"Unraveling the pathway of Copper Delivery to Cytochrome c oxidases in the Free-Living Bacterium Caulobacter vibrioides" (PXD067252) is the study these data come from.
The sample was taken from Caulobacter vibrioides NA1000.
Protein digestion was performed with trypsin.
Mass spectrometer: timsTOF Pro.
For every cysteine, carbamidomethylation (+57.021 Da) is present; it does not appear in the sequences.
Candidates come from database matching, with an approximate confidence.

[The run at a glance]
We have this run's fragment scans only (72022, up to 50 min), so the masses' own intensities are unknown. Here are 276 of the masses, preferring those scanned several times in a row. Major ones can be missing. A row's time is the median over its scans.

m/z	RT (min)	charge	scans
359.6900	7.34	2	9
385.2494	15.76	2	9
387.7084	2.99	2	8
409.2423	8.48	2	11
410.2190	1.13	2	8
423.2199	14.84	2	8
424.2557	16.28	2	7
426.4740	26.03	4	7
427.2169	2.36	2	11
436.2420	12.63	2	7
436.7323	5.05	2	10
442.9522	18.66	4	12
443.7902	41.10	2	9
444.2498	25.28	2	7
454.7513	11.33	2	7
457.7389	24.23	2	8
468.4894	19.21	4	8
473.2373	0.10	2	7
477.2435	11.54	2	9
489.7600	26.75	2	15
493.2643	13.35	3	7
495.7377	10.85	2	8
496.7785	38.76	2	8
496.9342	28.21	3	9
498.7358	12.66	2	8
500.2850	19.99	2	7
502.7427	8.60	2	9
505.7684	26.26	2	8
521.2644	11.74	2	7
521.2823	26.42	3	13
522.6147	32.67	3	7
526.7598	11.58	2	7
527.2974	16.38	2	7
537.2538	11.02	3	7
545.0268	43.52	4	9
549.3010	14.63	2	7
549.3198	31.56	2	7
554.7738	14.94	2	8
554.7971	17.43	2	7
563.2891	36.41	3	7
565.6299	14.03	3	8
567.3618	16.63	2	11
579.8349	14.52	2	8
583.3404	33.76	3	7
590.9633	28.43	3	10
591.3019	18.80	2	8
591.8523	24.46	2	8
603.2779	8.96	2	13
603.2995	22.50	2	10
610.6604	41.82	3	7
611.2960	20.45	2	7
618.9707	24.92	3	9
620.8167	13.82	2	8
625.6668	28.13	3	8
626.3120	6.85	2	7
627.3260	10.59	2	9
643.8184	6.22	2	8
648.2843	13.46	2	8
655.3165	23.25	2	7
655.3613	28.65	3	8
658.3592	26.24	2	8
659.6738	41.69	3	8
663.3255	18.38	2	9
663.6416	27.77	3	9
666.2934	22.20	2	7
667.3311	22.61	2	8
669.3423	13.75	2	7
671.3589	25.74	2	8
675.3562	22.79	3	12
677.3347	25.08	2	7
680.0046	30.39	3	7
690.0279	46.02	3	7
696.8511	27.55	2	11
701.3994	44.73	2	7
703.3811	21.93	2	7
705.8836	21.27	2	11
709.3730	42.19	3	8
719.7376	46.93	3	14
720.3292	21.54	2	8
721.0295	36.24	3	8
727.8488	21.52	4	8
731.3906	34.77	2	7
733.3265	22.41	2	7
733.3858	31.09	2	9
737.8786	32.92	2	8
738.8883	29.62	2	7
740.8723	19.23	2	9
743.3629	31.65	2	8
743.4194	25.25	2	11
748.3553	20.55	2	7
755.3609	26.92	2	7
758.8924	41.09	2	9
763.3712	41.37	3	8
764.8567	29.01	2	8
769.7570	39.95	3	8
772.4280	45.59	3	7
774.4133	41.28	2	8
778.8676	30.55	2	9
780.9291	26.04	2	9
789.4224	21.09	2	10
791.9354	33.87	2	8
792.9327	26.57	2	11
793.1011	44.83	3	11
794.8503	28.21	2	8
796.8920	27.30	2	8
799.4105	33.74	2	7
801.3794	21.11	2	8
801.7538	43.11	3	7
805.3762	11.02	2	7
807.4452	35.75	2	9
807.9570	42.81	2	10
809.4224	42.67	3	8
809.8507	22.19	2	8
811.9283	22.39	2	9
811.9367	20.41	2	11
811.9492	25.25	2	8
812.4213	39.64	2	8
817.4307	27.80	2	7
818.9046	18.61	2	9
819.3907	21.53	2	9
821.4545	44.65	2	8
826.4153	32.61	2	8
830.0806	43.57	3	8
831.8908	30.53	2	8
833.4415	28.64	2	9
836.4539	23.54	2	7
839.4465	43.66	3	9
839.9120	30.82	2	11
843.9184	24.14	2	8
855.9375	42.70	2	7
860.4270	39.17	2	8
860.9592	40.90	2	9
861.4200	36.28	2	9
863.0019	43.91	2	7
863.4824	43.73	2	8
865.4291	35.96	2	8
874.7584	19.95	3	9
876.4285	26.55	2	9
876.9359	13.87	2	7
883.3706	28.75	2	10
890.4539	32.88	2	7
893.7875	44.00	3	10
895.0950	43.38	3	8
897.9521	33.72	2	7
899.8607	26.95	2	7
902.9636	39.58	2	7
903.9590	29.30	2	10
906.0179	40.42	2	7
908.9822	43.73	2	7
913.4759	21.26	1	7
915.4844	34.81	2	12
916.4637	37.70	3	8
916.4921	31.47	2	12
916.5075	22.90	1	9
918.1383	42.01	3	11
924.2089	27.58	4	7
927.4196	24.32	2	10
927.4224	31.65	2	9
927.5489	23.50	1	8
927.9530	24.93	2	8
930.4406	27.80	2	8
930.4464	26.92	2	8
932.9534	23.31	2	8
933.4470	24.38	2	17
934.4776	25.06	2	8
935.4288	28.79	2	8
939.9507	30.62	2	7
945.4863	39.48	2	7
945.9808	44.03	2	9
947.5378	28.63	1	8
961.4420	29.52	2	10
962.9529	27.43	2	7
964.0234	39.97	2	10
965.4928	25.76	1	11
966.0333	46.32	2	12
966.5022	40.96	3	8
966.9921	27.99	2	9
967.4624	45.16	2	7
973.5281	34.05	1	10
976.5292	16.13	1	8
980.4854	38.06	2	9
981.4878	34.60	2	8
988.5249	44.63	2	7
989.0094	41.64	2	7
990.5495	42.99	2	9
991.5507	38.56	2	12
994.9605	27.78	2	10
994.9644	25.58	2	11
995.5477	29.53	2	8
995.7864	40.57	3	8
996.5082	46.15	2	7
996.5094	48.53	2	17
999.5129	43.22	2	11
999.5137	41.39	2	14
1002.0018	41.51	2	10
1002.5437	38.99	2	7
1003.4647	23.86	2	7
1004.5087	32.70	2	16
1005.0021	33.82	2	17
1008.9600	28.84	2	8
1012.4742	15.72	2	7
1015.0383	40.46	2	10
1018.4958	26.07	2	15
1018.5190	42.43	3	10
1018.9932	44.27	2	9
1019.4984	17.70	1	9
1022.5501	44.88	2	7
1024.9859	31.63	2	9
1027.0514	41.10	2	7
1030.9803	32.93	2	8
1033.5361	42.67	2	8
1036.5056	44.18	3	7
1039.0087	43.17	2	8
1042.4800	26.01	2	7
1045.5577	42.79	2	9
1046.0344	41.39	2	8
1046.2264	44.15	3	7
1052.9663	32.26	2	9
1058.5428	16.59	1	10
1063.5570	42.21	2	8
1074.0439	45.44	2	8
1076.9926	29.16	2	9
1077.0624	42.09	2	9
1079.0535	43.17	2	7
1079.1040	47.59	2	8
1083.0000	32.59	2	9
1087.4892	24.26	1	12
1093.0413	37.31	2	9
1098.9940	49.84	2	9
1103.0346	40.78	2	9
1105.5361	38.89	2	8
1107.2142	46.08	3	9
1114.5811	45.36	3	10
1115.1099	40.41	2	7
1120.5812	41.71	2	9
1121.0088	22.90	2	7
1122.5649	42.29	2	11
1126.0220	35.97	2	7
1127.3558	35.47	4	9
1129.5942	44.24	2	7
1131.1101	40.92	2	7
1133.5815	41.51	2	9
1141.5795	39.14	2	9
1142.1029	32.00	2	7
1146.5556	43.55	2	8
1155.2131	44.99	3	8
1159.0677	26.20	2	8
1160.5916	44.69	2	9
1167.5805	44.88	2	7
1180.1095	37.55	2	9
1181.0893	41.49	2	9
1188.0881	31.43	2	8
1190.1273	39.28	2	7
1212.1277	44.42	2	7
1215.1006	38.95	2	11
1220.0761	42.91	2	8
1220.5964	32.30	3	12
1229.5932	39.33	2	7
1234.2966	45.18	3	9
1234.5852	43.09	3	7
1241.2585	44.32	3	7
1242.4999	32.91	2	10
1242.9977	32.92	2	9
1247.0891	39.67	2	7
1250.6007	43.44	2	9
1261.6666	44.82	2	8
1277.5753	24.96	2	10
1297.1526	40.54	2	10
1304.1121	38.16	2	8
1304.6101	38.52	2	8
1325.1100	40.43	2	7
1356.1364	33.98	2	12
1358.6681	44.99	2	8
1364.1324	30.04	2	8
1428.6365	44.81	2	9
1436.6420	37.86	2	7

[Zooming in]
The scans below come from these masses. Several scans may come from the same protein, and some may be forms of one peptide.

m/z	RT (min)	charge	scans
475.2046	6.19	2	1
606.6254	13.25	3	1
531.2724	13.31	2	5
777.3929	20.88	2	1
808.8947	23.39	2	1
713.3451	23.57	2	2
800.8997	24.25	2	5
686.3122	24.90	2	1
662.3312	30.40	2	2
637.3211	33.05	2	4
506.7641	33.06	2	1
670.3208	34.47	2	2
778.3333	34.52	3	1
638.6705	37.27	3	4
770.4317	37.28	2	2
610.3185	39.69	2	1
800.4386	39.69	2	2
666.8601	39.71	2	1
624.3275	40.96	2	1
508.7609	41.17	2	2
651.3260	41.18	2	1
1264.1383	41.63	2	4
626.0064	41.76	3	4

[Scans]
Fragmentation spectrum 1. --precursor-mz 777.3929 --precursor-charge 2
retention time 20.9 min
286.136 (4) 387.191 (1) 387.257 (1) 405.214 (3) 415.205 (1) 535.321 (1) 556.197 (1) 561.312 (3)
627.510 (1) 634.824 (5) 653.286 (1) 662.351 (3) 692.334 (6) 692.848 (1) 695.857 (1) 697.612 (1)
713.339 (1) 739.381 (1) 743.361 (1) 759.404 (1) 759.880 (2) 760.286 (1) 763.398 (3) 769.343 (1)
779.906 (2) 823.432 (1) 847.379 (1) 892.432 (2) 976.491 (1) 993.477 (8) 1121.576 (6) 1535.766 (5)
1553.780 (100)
Fragment annotation: precursor at 1553.780, y8 at 993.477, y11++ at 692.334, y9 at 1121.576, y10++ at 634.824, b3 at 286.136, y6 at 763.398, b6 at 662.351, b5 at 561.312, y7 at 892.432, b4-H2O at 415.205, b7-H2O++ at 387.191
Call: GIDFKTEEETTRK - 99%
From: Elongation factor G (fusA, B8H414)

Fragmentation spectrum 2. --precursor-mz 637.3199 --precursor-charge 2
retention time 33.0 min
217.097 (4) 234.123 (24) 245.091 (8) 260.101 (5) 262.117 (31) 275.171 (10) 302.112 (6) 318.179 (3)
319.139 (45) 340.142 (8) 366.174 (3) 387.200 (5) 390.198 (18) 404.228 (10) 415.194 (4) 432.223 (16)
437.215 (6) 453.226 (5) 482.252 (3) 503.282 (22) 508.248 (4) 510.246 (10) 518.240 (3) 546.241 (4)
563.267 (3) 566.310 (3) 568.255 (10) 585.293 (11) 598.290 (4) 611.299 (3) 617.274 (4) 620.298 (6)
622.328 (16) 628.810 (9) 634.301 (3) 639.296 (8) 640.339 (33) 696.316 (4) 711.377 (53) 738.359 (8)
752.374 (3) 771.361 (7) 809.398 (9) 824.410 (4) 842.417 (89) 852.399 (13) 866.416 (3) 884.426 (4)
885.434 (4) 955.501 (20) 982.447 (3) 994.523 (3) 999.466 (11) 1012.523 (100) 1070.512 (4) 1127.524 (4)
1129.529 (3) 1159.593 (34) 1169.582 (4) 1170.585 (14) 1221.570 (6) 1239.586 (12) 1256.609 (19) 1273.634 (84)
Fragment annotation: y10 at 1012.523, y8 at 842.417, precursor at 1273.634, y7 at 711.377, b3 at 319.139, y11 at 1159.593, y6 at 640.339, b2 at 262.117, a2 at 234.123, y5 at 503.282, y9 at 955.501, y4 at 390.198, y6-H2O at 622.328, b4 at 432.223, b9 at 999.466, y3 at 275.171, a4 at 404.228, precursor-NH3++ at 628.810, internal MAH at 340.142, b2-NH3 at 245.091, b7 at 771.361, b3-NH3 at 302.112, internal AHID at 437.215, internal IMAH at 453.226, y8-H2O at 824.410, b10 at 1070.512, b6-NH3 at 617.274, b5-NH3 at 546.241, b11 at 1127.524, b4-NH3 at 415.194, b5 at 563.267, internal FGI at 318.179, internal HID at 366.174, b9-NH3 at 982.447, b6 at 634.301
Call: NFGIMAHIDAGK - 99%
From: Elongation factor G (fusA, B8H414)

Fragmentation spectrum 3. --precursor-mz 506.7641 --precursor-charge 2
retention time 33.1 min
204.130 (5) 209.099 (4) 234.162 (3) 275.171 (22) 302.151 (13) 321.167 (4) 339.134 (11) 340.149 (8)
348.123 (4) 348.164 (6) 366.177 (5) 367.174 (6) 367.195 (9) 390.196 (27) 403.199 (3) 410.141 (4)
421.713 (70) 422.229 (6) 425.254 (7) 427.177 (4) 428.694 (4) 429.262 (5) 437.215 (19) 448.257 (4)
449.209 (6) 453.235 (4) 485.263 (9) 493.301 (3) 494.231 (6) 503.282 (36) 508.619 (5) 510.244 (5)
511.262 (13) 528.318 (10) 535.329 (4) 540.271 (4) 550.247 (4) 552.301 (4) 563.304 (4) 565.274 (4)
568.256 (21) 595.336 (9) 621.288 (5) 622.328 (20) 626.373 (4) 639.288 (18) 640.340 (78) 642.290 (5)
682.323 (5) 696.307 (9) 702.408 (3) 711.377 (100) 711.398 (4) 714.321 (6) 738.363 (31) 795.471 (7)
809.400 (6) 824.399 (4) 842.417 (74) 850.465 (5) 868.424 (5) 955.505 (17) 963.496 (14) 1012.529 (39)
Against scan 2, this peptide measures about 261.11 Da lighter. Recurring here: that scan's y3, y4, y5, y6, y7, y8 and y9. Shifted by that mass: that scan's b5 to 302.151 (b3 here), b7 to 510.244 (b5 here), b9 to 738.363 (b7 here), b10 to 809.400 (b8 here).
Fragment annotation: y7 at 711.377, y6 at 640.340, y8 at 842.417, y8++ at 421.713, precursor at 1012.529, y5 at 503.282, b7 at 738.363, y4 at 390.196, y3 at 275.171, y6-H2O at 622.328, internal AHID at 437.215, y9 at 955.505, b3 at 302.151, y5-H2O at 485.263, b8 at 809.400, internal HID at 366.177, y2 at 204.130, b5 at 510.244, y8-H2O at 824.399
Call: GIMAHIDAGK - 99%
From: Elongation factor G (fusA, B8H414)

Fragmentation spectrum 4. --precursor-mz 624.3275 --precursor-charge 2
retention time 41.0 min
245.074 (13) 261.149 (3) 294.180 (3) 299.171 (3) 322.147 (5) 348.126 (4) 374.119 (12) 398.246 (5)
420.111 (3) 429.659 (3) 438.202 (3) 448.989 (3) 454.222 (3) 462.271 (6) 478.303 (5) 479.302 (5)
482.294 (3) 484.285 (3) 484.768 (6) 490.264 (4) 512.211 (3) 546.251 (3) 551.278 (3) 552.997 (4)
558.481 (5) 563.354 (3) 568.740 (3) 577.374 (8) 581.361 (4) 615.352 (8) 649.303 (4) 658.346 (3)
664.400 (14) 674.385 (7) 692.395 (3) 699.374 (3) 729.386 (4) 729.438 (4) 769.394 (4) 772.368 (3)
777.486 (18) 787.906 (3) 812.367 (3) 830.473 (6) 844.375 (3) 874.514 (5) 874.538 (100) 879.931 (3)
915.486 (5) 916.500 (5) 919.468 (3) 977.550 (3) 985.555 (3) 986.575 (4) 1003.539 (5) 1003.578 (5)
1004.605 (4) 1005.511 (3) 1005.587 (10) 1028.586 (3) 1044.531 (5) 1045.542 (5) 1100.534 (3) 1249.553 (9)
Fragment annotation: y8 at 874.538, y7 at 777.486, y6 at 664.400, b2 at 245.074, b3 at 374.119, y5 at 577.374, y4 at 478.303, y9 at 1003.578, internal PLSVLA at 581.361, y2 at 294.180
Call: DEEPLSVLAFK - 99%
From: Elongation factor G (fusA, B8H414)

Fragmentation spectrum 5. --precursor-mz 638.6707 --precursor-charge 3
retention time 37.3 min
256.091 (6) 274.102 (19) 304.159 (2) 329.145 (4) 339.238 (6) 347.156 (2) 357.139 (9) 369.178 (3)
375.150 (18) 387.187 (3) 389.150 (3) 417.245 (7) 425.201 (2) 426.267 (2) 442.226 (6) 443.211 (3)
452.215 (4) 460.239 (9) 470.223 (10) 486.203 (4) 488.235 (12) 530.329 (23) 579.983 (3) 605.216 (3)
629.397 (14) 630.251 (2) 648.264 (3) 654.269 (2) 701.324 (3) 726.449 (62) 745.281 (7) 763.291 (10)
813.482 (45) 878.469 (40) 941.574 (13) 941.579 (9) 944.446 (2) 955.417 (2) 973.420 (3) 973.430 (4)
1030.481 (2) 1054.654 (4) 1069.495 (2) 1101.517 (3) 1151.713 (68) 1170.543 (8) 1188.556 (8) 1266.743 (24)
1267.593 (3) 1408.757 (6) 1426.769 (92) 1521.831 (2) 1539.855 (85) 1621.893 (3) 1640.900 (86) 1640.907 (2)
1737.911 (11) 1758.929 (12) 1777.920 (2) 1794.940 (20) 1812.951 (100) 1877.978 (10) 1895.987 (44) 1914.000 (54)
Fragment annotation: y16 at 1812.951, y12 at 1426.769, y13 at 1539.855, y10 at 1151.713, y6 at 726.449, precursor at 1914.000, y7 at 813.482, y15++ at 878.469, y11 at 1266.743, y4 at 530.329, y16-H2O at 1794.940, b3 at 274.102, b4 at 375.150, y5 at 629.397, b5 at 488.235, y15-H2O at 1737.911, b7 at 763.291, b5-H2O at 470.223, y8 at 941.579, a5 at 460.239, b4-H2O at 357.139, b11-H2O at 1170.543, b11 at 1188.556, y3 at 417.245, b7-H2O at 745.281, y12-H2O at 1408.757, b3-H2O at 256.091, internal PLK at 339.238, b9 at 973.430, internal LCDP at 486.203, y9 at 1054.654, b10 at 1101.517, internal LCD at 389.150, b12-H2O at 1267.593, b6 at 648.264, internal GDTL at 387.187, internal PLKS at 426.267, y2 at 304.159, b9-H2O at 955.417, a4 at 347.156, y14 at 1640.907, b6-H2O at 630.251, y13-H2O at 1521.831
Call: TGDTLCDPLKSPVILER - 99%
From: Elongation factor G (fusA, B8H414)

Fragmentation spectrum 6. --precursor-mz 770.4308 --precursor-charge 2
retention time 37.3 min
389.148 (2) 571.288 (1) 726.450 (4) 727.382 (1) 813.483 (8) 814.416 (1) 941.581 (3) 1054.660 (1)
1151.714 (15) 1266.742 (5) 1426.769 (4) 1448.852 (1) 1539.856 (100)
Relative to scan 5, the neutral mass is about 374.14 Da lighter. Shared peaks include that scan's y6, y7, y8, y9, y10, y11 and y12. Moved by the same mass: that scan's b7 to 389.148 (b3 here), b10 to 727.382 (b6 here), b11 to 814.416 (b7 here).
Fragment annotation: precursor at 1539.856, y10 at 1151.714, y7 at 813.483, y11 at 1266.742, y12 at 1426.769, y6 at 726.450, y8 at 941.581, b3 at 389.148, y9 at 1054.660, b7 at 814.416, b6 at 727.382
Call: LCDPLKSPVILER - 99%
From: Elongation factor G (fusA, B8H414)

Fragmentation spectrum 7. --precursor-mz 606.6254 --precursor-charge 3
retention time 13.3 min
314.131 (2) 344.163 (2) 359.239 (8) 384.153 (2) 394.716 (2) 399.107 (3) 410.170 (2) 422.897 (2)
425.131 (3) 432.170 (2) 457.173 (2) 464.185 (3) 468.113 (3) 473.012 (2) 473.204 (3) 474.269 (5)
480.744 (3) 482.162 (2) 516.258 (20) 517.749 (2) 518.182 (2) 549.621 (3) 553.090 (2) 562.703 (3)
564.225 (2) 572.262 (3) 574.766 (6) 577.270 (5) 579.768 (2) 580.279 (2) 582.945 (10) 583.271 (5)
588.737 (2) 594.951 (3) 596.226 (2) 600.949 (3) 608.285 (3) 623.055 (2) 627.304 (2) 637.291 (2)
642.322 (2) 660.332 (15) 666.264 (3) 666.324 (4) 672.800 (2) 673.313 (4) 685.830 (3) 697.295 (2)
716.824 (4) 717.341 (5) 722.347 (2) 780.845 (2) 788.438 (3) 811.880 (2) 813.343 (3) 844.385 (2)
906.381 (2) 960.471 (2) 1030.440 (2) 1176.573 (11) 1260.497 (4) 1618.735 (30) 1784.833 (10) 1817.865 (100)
Fragment annotation: precursor at 1817.865, y9-NH3++ at 516.258, y4 at 474.269, y12++ at 666.324, precursor-NH3+++ at 600.949, y7 at 788.438, b12++ at 672.800, y7++ at 394.716, b13++ at 722.347, b9 at 1030.440, b11++ at 637.291
Call: DEEIPADLM[+15.9949]DKAVEAR - 65%; DEEIPADLM[+15.9949]KDAVEAR - 25%
These differ by one swap of neighbours.
From: Elongation factor G (fusA, B8H414), if the peptide is right

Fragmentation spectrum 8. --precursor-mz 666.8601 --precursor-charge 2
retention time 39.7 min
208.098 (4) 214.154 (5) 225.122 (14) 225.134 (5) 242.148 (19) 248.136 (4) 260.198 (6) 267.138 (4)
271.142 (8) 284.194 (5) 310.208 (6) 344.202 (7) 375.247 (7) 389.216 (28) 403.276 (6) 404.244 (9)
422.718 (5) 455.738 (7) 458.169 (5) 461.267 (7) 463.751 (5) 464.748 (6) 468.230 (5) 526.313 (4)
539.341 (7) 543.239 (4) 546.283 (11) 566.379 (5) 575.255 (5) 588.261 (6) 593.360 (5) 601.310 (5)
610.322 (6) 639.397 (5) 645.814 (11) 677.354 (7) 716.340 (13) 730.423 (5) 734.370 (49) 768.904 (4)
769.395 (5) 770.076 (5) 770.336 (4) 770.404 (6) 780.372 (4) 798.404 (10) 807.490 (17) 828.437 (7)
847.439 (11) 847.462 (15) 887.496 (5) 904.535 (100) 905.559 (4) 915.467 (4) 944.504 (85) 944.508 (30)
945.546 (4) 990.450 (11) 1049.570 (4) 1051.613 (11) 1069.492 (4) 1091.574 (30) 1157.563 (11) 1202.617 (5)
Fragment annotation: y9 at 944.504, y7 at 734.370, y10 at 1091.574, b3 at 389.216, b2 at 242.148, y8 at 847.462, b2-NH3 at 225.122, y10++ at 546.283, y4 at 461.267, y6 at 677.354, y2 at 260.198, y11++ at 610.322, y9-H2O++ at 463.751, a2 at 214.154, y11-NH3 at 1202.617, y11-H2O++ at 601.310
Call: IQFPIGSESNLK - 99%
From: Elongation factor G (fusA, B8H414)

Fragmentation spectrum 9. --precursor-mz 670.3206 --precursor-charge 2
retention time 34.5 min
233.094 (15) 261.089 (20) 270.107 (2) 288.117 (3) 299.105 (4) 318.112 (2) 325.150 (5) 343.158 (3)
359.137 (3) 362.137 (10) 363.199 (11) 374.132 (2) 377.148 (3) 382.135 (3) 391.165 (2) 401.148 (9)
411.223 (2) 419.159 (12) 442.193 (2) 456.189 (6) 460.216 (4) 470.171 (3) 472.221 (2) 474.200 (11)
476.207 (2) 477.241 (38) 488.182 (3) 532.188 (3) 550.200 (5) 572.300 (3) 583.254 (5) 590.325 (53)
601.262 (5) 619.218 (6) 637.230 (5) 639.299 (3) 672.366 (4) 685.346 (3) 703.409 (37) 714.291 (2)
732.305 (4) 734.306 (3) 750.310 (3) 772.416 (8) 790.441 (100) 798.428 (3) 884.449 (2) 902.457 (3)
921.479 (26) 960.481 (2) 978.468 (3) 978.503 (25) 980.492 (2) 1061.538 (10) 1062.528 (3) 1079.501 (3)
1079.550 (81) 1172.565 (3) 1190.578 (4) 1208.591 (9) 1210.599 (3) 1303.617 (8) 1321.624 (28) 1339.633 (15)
Fragment annotation: y7 at 790.441, y10 at 1079.550, y5 at 590.325, y4 at 477.241, y6 at 703.409, y8 at 921.479, y9 at 978.503, b2 at 261.089, precursor at 1339.633, a2 at 233.094, b4 at 419.159, y3 at 363.199, b3 at 362.137, y10-H2O at 1061.538, y11 at 1208.591, b4-H2O at 401.148, b6-H2O at 619.218, b5 at 550.200, b6 at 637.230, y4-NH3 at 460.216, y11-H2O at 1190.578, b7-H2O at 732.305, internal TGMS at 377.148, b5-H2O at 532.188, b7 at 750.310, y10-NH3 at 1062.528, internal ETG at 288.117, a4 at 391.165, internal ETG-H2O at 270.107
Call: METGMSLLNSTR - 99%
From: Elongation factor G (fusA, B8H414)

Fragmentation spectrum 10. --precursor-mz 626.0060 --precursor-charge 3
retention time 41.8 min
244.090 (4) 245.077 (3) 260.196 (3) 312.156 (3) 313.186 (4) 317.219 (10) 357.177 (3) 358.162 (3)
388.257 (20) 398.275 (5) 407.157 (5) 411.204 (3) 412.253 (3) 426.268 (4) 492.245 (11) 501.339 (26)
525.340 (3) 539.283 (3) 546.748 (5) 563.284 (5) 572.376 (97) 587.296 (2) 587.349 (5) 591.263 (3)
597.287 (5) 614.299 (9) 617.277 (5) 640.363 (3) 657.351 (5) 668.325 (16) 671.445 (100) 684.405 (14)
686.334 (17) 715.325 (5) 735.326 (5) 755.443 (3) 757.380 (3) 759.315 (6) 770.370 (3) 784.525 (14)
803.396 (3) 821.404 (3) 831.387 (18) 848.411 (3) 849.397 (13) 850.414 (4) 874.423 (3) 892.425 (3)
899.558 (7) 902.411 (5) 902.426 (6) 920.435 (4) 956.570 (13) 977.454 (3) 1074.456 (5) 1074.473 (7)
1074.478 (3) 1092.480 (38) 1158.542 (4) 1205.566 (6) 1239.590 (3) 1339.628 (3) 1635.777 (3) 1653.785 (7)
Fragment annotation: y7 at 671.445, y6 at 572.376, b10 at 1092.480, y5 at 501.339, y4 at 388.257, b7-H2O at 831.387, b6 at 686.334, b6-H2O at 668.325, y8 at 784.525, b7 at 849.397, y10 at 956.570, internal KEAY at 492.245, y3 at 317.219, y9 at 899.558, b10-H2O at 1074.473, b8-H2O at 902.426, b11 at 1205.566, b10++ at 546.748, b5-H2O at 597.287, internal YAGD at 407.157, internal ALAG at 313.186, b8 at 920.435, internal AGD at 244.090, y2 at 260.196, a7 at 821.404, b9 at 977.454, b2 at 245.077, b3 at 358.162, internal AGDI at 357.177
Call: EDIKEAYAGDIVALAGLK - 99%
From: Elongation factor G (fusA, B8H414)

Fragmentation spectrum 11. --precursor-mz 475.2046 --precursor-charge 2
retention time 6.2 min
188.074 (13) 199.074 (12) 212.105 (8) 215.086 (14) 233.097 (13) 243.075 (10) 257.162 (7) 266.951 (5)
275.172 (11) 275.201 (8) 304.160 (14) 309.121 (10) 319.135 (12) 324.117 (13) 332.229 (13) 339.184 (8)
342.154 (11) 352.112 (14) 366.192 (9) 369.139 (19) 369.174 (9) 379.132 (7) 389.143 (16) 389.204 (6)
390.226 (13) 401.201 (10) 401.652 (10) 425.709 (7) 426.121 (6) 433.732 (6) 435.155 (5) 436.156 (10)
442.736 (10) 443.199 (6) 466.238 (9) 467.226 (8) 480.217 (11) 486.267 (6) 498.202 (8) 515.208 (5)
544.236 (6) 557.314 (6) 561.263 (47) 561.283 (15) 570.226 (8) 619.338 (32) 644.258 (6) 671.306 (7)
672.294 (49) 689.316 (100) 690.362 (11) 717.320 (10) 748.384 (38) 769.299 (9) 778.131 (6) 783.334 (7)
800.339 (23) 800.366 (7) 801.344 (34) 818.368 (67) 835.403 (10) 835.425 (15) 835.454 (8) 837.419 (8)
Fragment annotation: y5 at 689.316, y6 at 818.368, y5-NH3 at 672.294, y4 at 561.263, y6-NH3 at 801.344, b3 at 389.143, y2 at 304.160, a2 at 233.097, b2-H2O at 243.075, y6-H2O at 800.366, y5-H2O at 671.306, y4-NH3 at 544.236, internal EQEQ at 515.208
Call: MEQEQER - 95%
From: Elongation factor G (fusA, B8H414)

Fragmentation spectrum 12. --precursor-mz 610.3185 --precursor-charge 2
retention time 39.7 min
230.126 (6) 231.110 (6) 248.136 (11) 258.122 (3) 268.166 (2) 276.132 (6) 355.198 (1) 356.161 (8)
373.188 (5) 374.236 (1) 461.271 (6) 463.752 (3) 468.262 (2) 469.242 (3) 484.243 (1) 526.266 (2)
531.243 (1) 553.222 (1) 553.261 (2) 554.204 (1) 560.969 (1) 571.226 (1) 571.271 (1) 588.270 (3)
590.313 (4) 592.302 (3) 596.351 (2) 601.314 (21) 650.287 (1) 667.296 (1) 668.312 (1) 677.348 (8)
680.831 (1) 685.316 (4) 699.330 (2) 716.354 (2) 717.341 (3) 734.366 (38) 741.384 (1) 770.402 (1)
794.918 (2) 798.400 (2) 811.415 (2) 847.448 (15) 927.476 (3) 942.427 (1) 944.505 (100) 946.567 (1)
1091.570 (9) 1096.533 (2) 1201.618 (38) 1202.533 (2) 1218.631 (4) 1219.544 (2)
Relative to scan 8, this peptide measures about 113.08 Da lighter. Shared peaks include that scan's y4, y6, y7, y8, y9 and y10. Shifted by that mass: that scan's b3 to 276.132 (b2 here).
Fragment annotation: y9 at 944.505, y7 at 734.366, precursor-H2O++ at 601.314, y8 at 847.448, a2 at 248.136, y10 at 1091.570, b3-NH3 at 356.161, y6 at 677.348, b2 at 276.132, y4 at 461.271, b3 at 373.188, y5 at 590.313, b2-H2O at 258.122, y9-NH3 at 927.476, y7-NH3 at 717.341, y9-H2O++ at 463.752, b4-NH3 at 469.242, b4-H2O at 468.262, b5-NH3 at 526.266, internal PIG at 268.166, y7-H2O at 716.354, y3 at 374.236, b9-H2O at 942.427, internal PIGS at 355.198, internal PIGSES at 571.271
Call: QFPIGSESNLK - 99%
From: Elongation factor G (fusA, B8H414)

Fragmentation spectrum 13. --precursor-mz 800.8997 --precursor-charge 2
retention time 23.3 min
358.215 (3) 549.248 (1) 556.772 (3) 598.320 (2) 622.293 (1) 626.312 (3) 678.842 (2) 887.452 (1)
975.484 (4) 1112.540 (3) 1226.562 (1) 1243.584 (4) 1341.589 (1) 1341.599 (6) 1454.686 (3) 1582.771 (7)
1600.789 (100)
Fragment annotation: precursor at 1600.789, b11 at 1341.599, y10 at 1243.584, y8 at 975.484, b12 at 1454.686, y9 at 1112.540, b5 at 626.312, y9++ at 556.772, b3 at 358.215, y11++ at 678.842, a5 at 598.320, y10++ at 622.293, b10 at 1226.562
Call: MLLMHSNNREDIK - 99%
From: Elongation factor G (fusA, B8H414)

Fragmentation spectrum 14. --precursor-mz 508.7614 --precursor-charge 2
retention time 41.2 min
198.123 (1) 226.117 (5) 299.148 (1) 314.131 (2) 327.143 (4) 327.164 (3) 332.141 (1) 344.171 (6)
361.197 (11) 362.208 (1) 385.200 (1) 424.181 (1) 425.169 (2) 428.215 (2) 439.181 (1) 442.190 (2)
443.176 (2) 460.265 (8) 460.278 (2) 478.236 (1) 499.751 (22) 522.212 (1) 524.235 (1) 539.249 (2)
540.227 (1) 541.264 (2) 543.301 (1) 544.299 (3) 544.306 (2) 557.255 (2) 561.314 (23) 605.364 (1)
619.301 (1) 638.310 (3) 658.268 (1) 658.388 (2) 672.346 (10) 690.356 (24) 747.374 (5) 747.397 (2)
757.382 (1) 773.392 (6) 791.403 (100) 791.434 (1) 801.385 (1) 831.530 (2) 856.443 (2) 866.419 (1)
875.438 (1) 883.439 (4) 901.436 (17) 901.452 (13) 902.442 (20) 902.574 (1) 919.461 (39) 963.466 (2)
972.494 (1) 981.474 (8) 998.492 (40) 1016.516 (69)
Fragment annotation: y6 at 791.403, precursor at 1016.516, y7 at 919.461, y5 at 690.356, y4 at 561.314, precursor-H2O++ at 499.751, y7-NH3 at 902.442, y7-H2O at 901.452, y2 at 361.197, y5-H2O at 672.346, y3 at 460.265, y6-H2O at 773.392, y2-NH3 at 344.171, b2 at 226.117, b3 at 327.164, b6-H2O at 638.310, b5-H2O at 539.249, b5 at 557.255, b4-NH3 at 439.181, y4-H2O at 543.301, a2 at 198.123, b5-NH3 at 540.227
Call: PQTETVWR - 99%
From: Elongation factor G (fusA, B8H414)

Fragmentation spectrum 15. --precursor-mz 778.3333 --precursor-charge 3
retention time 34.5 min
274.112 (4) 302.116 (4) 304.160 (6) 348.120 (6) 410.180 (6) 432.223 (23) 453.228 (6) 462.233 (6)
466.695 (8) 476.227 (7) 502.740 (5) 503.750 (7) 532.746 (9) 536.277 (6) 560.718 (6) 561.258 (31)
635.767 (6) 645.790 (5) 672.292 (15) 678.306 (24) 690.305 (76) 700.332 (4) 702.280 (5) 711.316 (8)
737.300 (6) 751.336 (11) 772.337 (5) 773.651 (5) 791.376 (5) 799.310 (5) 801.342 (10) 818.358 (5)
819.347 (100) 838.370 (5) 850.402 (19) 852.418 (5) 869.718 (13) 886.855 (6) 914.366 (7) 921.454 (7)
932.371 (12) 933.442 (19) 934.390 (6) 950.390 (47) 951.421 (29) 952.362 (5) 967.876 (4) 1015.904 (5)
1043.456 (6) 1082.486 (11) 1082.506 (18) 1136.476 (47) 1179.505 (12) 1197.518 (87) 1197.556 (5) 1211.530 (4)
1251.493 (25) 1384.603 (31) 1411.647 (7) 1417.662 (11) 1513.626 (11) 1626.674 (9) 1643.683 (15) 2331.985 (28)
Fragment annotation: y6 at 819.347, b12 at 1197.518, y5 at 690.305, y8 at 1136.476, y7 at 950.390, y4 at 561.258, y9 at 1251.493, y3 at 432.223, b9 at 850.402, b10-H2O at 933.442, y5-H2O at 672.292, b15 at 1643.683, b12-H2O at 1179.505, y7-H2O at 932.371, b11 at 1082.486, y6-H2O at 801.342, b11-H2O++ at 532.746, y7-H2O++ at 466.695, b10++ at 476.227, y6++ at 410.180, b5 at 536.277, b16++ at 886.855, internal TMD at 348.120, y2 at 304.160, precursor-H2O+++ at 772.337, y16++ at 967.876
Call: IGEVHDGAATMDWMEQ[+0.9840]EQER - 99%
From: Elongation factor G (fusA, B8H414)

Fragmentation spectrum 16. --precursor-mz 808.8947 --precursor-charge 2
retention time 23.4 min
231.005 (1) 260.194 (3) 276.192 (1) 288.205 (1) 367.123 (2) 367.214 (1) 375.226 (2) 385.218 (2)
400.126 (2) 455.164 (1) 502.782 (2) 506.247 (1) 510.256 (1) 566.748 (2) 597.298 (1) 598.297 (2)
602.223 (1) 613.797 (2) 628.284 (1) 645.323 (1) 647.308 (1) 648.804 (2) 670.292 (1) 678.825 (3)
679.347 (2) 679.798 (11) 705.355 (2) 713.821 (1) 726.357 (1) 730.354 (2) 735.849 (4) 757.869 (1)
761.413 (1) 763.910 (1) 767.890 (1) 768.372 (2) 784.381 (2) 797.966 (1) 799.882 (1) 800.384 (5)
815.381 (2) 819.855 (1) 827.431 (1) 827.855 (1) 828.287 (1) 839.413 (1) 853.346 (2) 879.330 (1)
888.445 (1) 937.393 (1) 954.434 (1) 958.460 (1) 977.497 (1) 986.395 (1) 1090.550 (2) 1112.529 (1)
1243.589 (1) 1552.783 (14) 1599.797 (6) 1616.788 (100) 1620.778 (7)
Fragment annotation: precursor-NH3++ at 800.384, b12++ at 735.849, y2 at 260.194, y11++ at 678.825, y3 at 375.226, b11-H2O++ at 670.292, precursor-H2O++ at 799.882, y10 at 1243.589, y12-H2O++ at 726.357, y7 at 888.445, y9 at 1112.529, y8-NH3 at 958.460
Call: M[+15.9949]LLMHSNNREDIK - 85%
From: Elongation factor G (fusA, B8H414)

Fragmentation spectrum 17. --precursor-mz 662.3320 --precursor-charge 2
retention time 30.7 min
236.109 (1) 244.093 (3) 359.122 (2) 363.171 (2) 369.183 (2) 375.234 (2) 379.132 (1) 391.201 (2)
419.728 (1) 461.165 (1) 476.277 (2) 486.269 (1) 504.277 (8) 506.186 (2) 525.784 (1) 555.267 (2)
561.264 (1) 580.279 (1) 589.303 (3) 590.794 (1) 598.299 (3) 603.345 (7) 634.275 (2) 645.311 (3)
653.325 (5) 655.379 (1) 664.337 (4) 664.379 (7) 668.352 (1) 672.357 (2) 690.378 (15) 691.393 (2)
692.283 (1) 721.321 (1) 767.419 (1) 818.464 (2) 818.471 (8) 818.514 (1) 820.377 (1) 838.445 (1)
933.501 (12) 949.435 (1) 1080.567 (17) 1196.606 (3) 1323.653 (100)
Fragment annotation: precursor at 1323.653, y9 at 1080.567, y6 at 690.378, y8 at 933.501, y4 at 504.277, y7 at 818.471, y5 at 603.345, precursor-H2O++ at 653.325, y10-H2O++ at 589.303, y10++ at 598.299, b3 at 244.093, y3 at 375.234, b5 at 506.186, y6-H2O at 672.357, b6 at 634.275, b7 at 721.321, b8 at 820.377, y4-H2O at 486.269, b9 at 949.435
Call: GADFDKSVESIR - 99%
From: Elongation factor G (fusA, B8H414)

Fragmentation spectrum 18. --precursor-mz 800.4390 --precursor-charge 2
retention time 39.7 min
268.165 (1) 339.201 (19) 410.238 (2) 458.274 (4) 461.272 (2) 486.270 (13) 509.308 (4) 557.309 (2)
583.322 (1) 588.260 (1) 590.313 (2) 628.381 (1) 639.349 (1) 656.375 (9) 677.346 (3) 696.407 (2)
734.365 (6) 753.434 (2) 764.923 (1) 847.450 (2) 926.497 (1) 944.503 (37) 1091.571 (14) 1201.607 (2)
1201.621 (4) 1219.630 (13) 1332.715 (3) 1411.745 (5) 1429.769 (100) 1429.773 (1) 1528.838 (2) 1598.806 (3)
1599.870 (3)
Compared with scan 8, this peptide measures about 267.16 Da heavier. Shared peaks include that scan's y4, y6, y7, y8, y9 and y10. Shifted by that mass: that scan's b2 to 509.308 (b5 here), b3 to 656.375 (b6 here).
Fragment annotation: y13 at 1429.769, y9 at 944.503, internal PIQ at 339.201, y10 at 1091.571, internal PIQF at 486.270, y11 at 1219.630, b6 at 656.375, y7 at 734.365, y13-H2O at 1411.745, y11-H2O at 1201.621, b5 at 509.308, precursor at 1599.870, y6 at 677.346, y12 at 1332.715, y4 at 461.272, internal PIQFPI at 696.407, y14 at 1528.838, y8 at 847.450, y5 at 590.313, b7 at 753.434, b3 at 268.165, internal PIQFP at 583.322, a6 at 628.381, y9-H2O at 926.497, b6-NH3 at 639.349, y14++ at 764.923
Call: AVPIQFPIGSESNLK - 99%
From: Elongation factor G (fusA, B8H414)

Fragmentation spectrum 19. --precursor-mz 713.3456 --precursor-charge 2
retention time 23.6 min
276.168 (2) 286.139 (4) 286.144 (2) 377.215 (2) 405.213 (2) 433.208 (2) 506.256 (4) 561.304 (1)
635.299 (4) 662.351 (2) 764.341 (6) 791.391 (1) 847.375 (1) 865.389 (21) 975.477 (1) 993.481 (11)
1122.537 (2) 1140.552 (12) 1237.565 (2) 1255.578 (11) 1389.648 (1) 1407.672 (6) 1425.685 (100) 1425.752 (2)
Against scan 1, the neutral mass is about 128.09 Da lighter. Shared peaks include scan 1's b3, b5 and b6. Shifted by that mass: scan 1's y6 to 635.299 (y5 here), y7 to 764.341 (y6 here), y8 to 865.389 (y7 here), y9 to 993.481 (y8 here).
Fragment annotation: precursor at 1425.685, y7 at 865.389, y9 at 1140.552, y10 at 1255.578, y8 at 993.481, y6 at 764.341, b3 at 286.139, y5 at 635.299, y4 at 506.256, b4 at 433.208, a4 at 405.213, y2 at 276.168, y3 at 377.215, b6 at 662.351, y9-H2O at 1122.537, y10-H2O at 1237.565, b5 at 561.304, y7-H2O at 847.375, b7 at 791.391, y8-H2O at 975.477
Call: GIDFKTEEETTR - 99%
From: Elongation factor G (fusA, B8H414)

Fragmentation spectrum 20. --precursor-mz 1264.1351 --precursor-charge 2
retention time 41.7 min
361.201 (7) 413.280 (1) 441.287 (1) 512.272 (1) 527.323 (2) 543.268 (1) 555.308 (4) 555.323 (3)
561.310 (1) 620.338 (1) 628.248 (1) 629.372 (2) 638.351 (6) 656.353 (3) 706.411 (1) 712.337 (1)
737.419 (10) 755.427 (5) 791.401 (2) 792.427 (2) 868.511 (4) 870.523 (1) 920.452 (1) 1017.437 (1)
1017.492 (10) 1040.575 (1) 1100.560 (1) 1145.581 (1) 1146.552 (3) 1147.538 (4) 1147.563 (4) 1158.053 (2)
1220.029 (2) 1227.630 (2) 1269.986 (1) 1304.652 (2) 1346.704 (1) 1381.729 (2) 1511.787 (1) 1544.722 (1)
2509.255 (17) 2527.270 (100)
Against scan 14, this peptide measures about 1510.75 Da heavier. Recurring here: that scan's y2, y4 and y6.
Fragment annotation: precursor at 2527.270, y8 at 1017.492, b8-H2O at 737.419, y2 at 361.201, b7-H2O at 638.351, b8 at 755.427, b6 at 555.308, y9 M+1 at 1147.563, b9 at 868.511, y9 at 1146.552, b7 at 656.353, y22++ at 1158.053, y6 at 791.401, b15 at 1381.729, y14 at 1544.722, b11 at 1040.575, y4 at 561.310, y21++ at 1100.560, y7 at 920.452
Call: VLDGAVTVLDGNAGVEPQ[+0.9840]TETVWR - 98%
From: Elongation factor G (fusA, B8H414)

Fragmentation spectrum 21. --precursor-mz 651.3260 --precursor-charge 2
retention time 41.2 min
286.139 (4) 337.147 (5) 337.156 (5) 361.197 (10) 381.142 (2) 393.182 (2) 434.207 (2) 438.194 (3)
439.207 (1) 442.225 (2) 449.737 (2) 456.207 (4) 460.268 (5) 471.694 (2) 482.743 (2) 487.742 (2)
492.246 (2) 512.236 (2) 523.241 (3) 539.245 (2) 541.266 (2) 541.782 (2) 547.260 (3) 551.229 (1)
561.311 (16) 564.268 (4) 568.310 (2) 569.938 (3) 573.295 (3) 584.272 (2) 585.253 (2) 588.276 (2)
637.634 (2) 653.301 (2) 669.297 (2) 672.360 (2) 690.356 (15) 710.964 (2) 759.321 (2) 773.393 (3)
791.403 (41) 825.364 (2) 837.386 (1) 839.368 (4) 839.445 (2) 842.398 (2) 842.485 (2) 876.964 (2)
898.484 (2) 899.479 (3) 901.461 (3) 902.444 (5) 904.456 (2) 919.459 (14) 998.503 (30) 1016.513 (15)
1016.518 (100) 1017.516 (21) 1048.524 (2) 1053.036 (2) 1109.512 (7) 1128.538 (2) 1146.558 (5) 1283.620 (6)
Compared with scan 14, this peptide measures about 285.13 Da heavier. Shared peaks include that scan's y2, y3, y4, y5, y6 and y7. Shifted by that mass: that scan's b5 to 842.398 (b8 here).
Fragment annotation: y8 at 1016.518, y6 at 791.403, y8-H2O at 998.503, y8 M+1 at 1017.516, y4 at 561.311, y5 at 690.356, y7 at 919.459, y2 at 361.197, b10-H2O at 1109.512, y7-NH3 at 902.444, y3 at 460.268, b3 at 286.139, internal EPQT at 456.207, y9-H2O++ at 564.268, y7-H2O at 901.461, y6-H2O at 773.393, y9-NH3 at 1128.538, b8-NH3 at 825.364, b8 at 842.398
Call: GVEPQTETVWR - 99%
From: Elongation factor G (fusA, B8H414)

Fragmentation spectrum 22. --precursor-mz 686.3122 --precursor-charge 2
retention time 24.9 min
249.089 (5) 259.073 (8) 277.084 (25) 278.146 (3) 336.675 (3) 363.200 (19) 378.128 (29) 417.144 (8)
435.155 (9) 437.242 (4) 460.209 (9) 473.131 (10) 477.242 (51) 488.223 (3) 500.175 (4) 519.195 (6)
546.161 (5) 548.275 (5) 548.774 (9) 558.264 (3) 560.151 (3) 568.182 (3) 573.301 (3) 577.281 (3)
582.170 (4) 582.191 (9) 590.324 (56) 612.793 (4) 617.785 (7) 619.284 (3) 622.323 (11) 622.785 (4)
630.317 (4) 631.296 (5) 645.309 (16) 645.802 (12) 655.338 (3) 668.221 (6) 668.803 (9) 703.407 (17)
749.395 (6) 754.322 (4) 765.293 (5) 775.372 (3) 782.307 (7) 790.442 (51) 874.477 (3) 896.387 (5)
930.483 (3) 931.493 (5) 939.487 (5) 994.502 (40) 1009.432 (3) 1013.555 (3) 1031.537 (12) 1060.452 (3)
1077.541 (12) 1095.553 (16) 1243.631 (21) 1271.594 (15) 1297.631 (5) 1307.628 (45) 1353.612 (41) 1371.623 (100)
Relative to scan 9, this peptide measures about 31.98 Da heavier. Recurring here: scan 9's y3, y4, y5, y6 and y7. Shifted by that mass: scan 9's b5 to 582.191, b7 to 782.307.
Fragment annotation: precursor at 1371.623, y5 at 590.324, y4 at 477.242, y7 at 790.442, y9 at 994.502, b3 at 378.128, b2 at 277.084, y3 at 363.200, y6 at 703.407, y10 at 1095.553, y10-H2O at 1077.541, b5 at 582.191, y4-NH3 at 460.209, b4 at 435.155, b2-H2O at 259.073, b4-H2O at 417.144, b7 at 782.307, y10++ at 548.275, a2 at 249.089, y11++ at 612.793, y5-NH3 at 573.301, b9 at 1009.432
Call: M[+15.9949]ETGM[+15.9949]SLLNSTR - 99%
From: Elongation factor G (fusA, B8H414)

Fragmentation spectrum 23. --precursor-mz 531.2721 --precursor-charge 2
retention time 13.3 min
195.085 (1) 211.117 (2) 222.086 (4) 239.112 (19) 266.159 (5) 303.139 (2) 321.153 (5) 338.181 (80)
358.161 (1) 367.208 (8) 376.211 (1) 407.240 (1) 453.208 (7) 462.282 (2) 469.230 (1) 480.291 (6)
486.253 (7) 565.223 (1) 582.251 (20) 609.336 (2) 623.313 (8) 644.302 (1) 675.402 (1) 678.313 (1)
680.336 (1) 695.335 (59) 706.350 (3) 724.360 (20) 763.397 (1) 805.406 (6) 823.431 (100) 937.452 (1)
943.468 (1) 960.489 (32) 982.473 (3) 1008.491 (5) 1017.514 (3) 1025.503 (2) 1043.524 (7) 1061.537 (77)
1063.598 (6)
Fragment annotation: y6 at 823.431, y2 at 338.181, precursor at 1061.537, y5 at 695.335, y7 at 960.489, b6 at 724.360, y4 at 582.251, b2 at 239.112, b3 at 367.208, y3 at 453.208, internal KIED at 486.253, b4 at 480.291, internal HK at 266.159, y2-NH3 at 321.153, b6-H2O at 706.350, b5 at 609.336, b4-H2O at 462.282, a2 at 211.117, internal IED at 358.161, y5-NH3 at 678.313, y4-NH3 at 565.223, y7-NH3 at 943.468
Call: THKIEDYR - 99%
From: Elongation factor G (fusA, B8H414)

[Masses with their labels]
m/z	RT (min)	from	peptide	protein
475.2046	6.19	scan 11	MEQEQER	fusA
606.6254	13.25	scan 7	DEEIPADLM[+15.9949]DKAVEAR (uncertain)	fusA, if the peptide is right
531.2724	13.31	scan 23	THKIEDYR	fusA
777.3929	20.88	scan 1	GIDFKTEEETTRK	fusA
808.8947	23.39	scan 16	M[+15.9949]LLMHSNNREDIK	fusA
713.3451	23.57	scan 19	GIDFKTEEETTR	fusA
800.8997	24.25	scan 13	MLLMHSNNREDIK	fusA
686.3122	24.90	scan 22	M[+15.9949]ETGM[+15.9949]SLLNSTR	fusA
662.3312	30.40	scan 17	GADFDKSVESIR	fusA
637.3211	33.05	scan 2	NFGIMAHIDAGK	fusA
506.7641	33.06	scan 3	GIMAHIDAGK	fusA
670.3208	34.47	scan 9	METGMSLLNSTR	fusA
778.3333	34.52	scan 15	IGEVHDGAATMDWMEQ[+0.9840]EQER	fusA
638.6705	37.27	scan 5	TGDTLCDPLKSPVILER	fusA
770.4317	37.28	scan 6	LCDPLKSPVILER	fusA
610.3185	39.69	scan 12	QFPIGSESNLK	fusA
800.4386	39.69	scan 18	AVPIQFPIGSESNLK	fusA
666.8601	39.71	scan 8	IQFPIGSESNLK	fusA
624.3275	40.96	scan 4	DEEPLSVLAFK	fusA
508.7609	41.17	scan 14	PQTETVWR	fusA
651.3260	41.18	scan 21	GVEPQTETVWR	fusA
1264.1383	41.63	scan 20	VLDGAVTVLDGNAGVEPQ[+0.9840]TETVWR	fusA
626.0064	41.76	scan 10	EDIKEAYAGDIVALAGLK	fusA

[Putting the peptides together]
- Scans 1, 2, 3, 4, 5, 6, 8, 9, 10, 11, 12, 13, 14, 15, 16, 17, 18, 19, 20, 21, 22 and 23: 20 peptides of Elongation factor G (fusA, B8H414). These scans cover residues 4-23, 40-59, 98-121, 141-152, 159-173, 290-302, 305-315, 335-346, 355-381 and 385-401 of its 692 residues. Scan 7 may belong here too.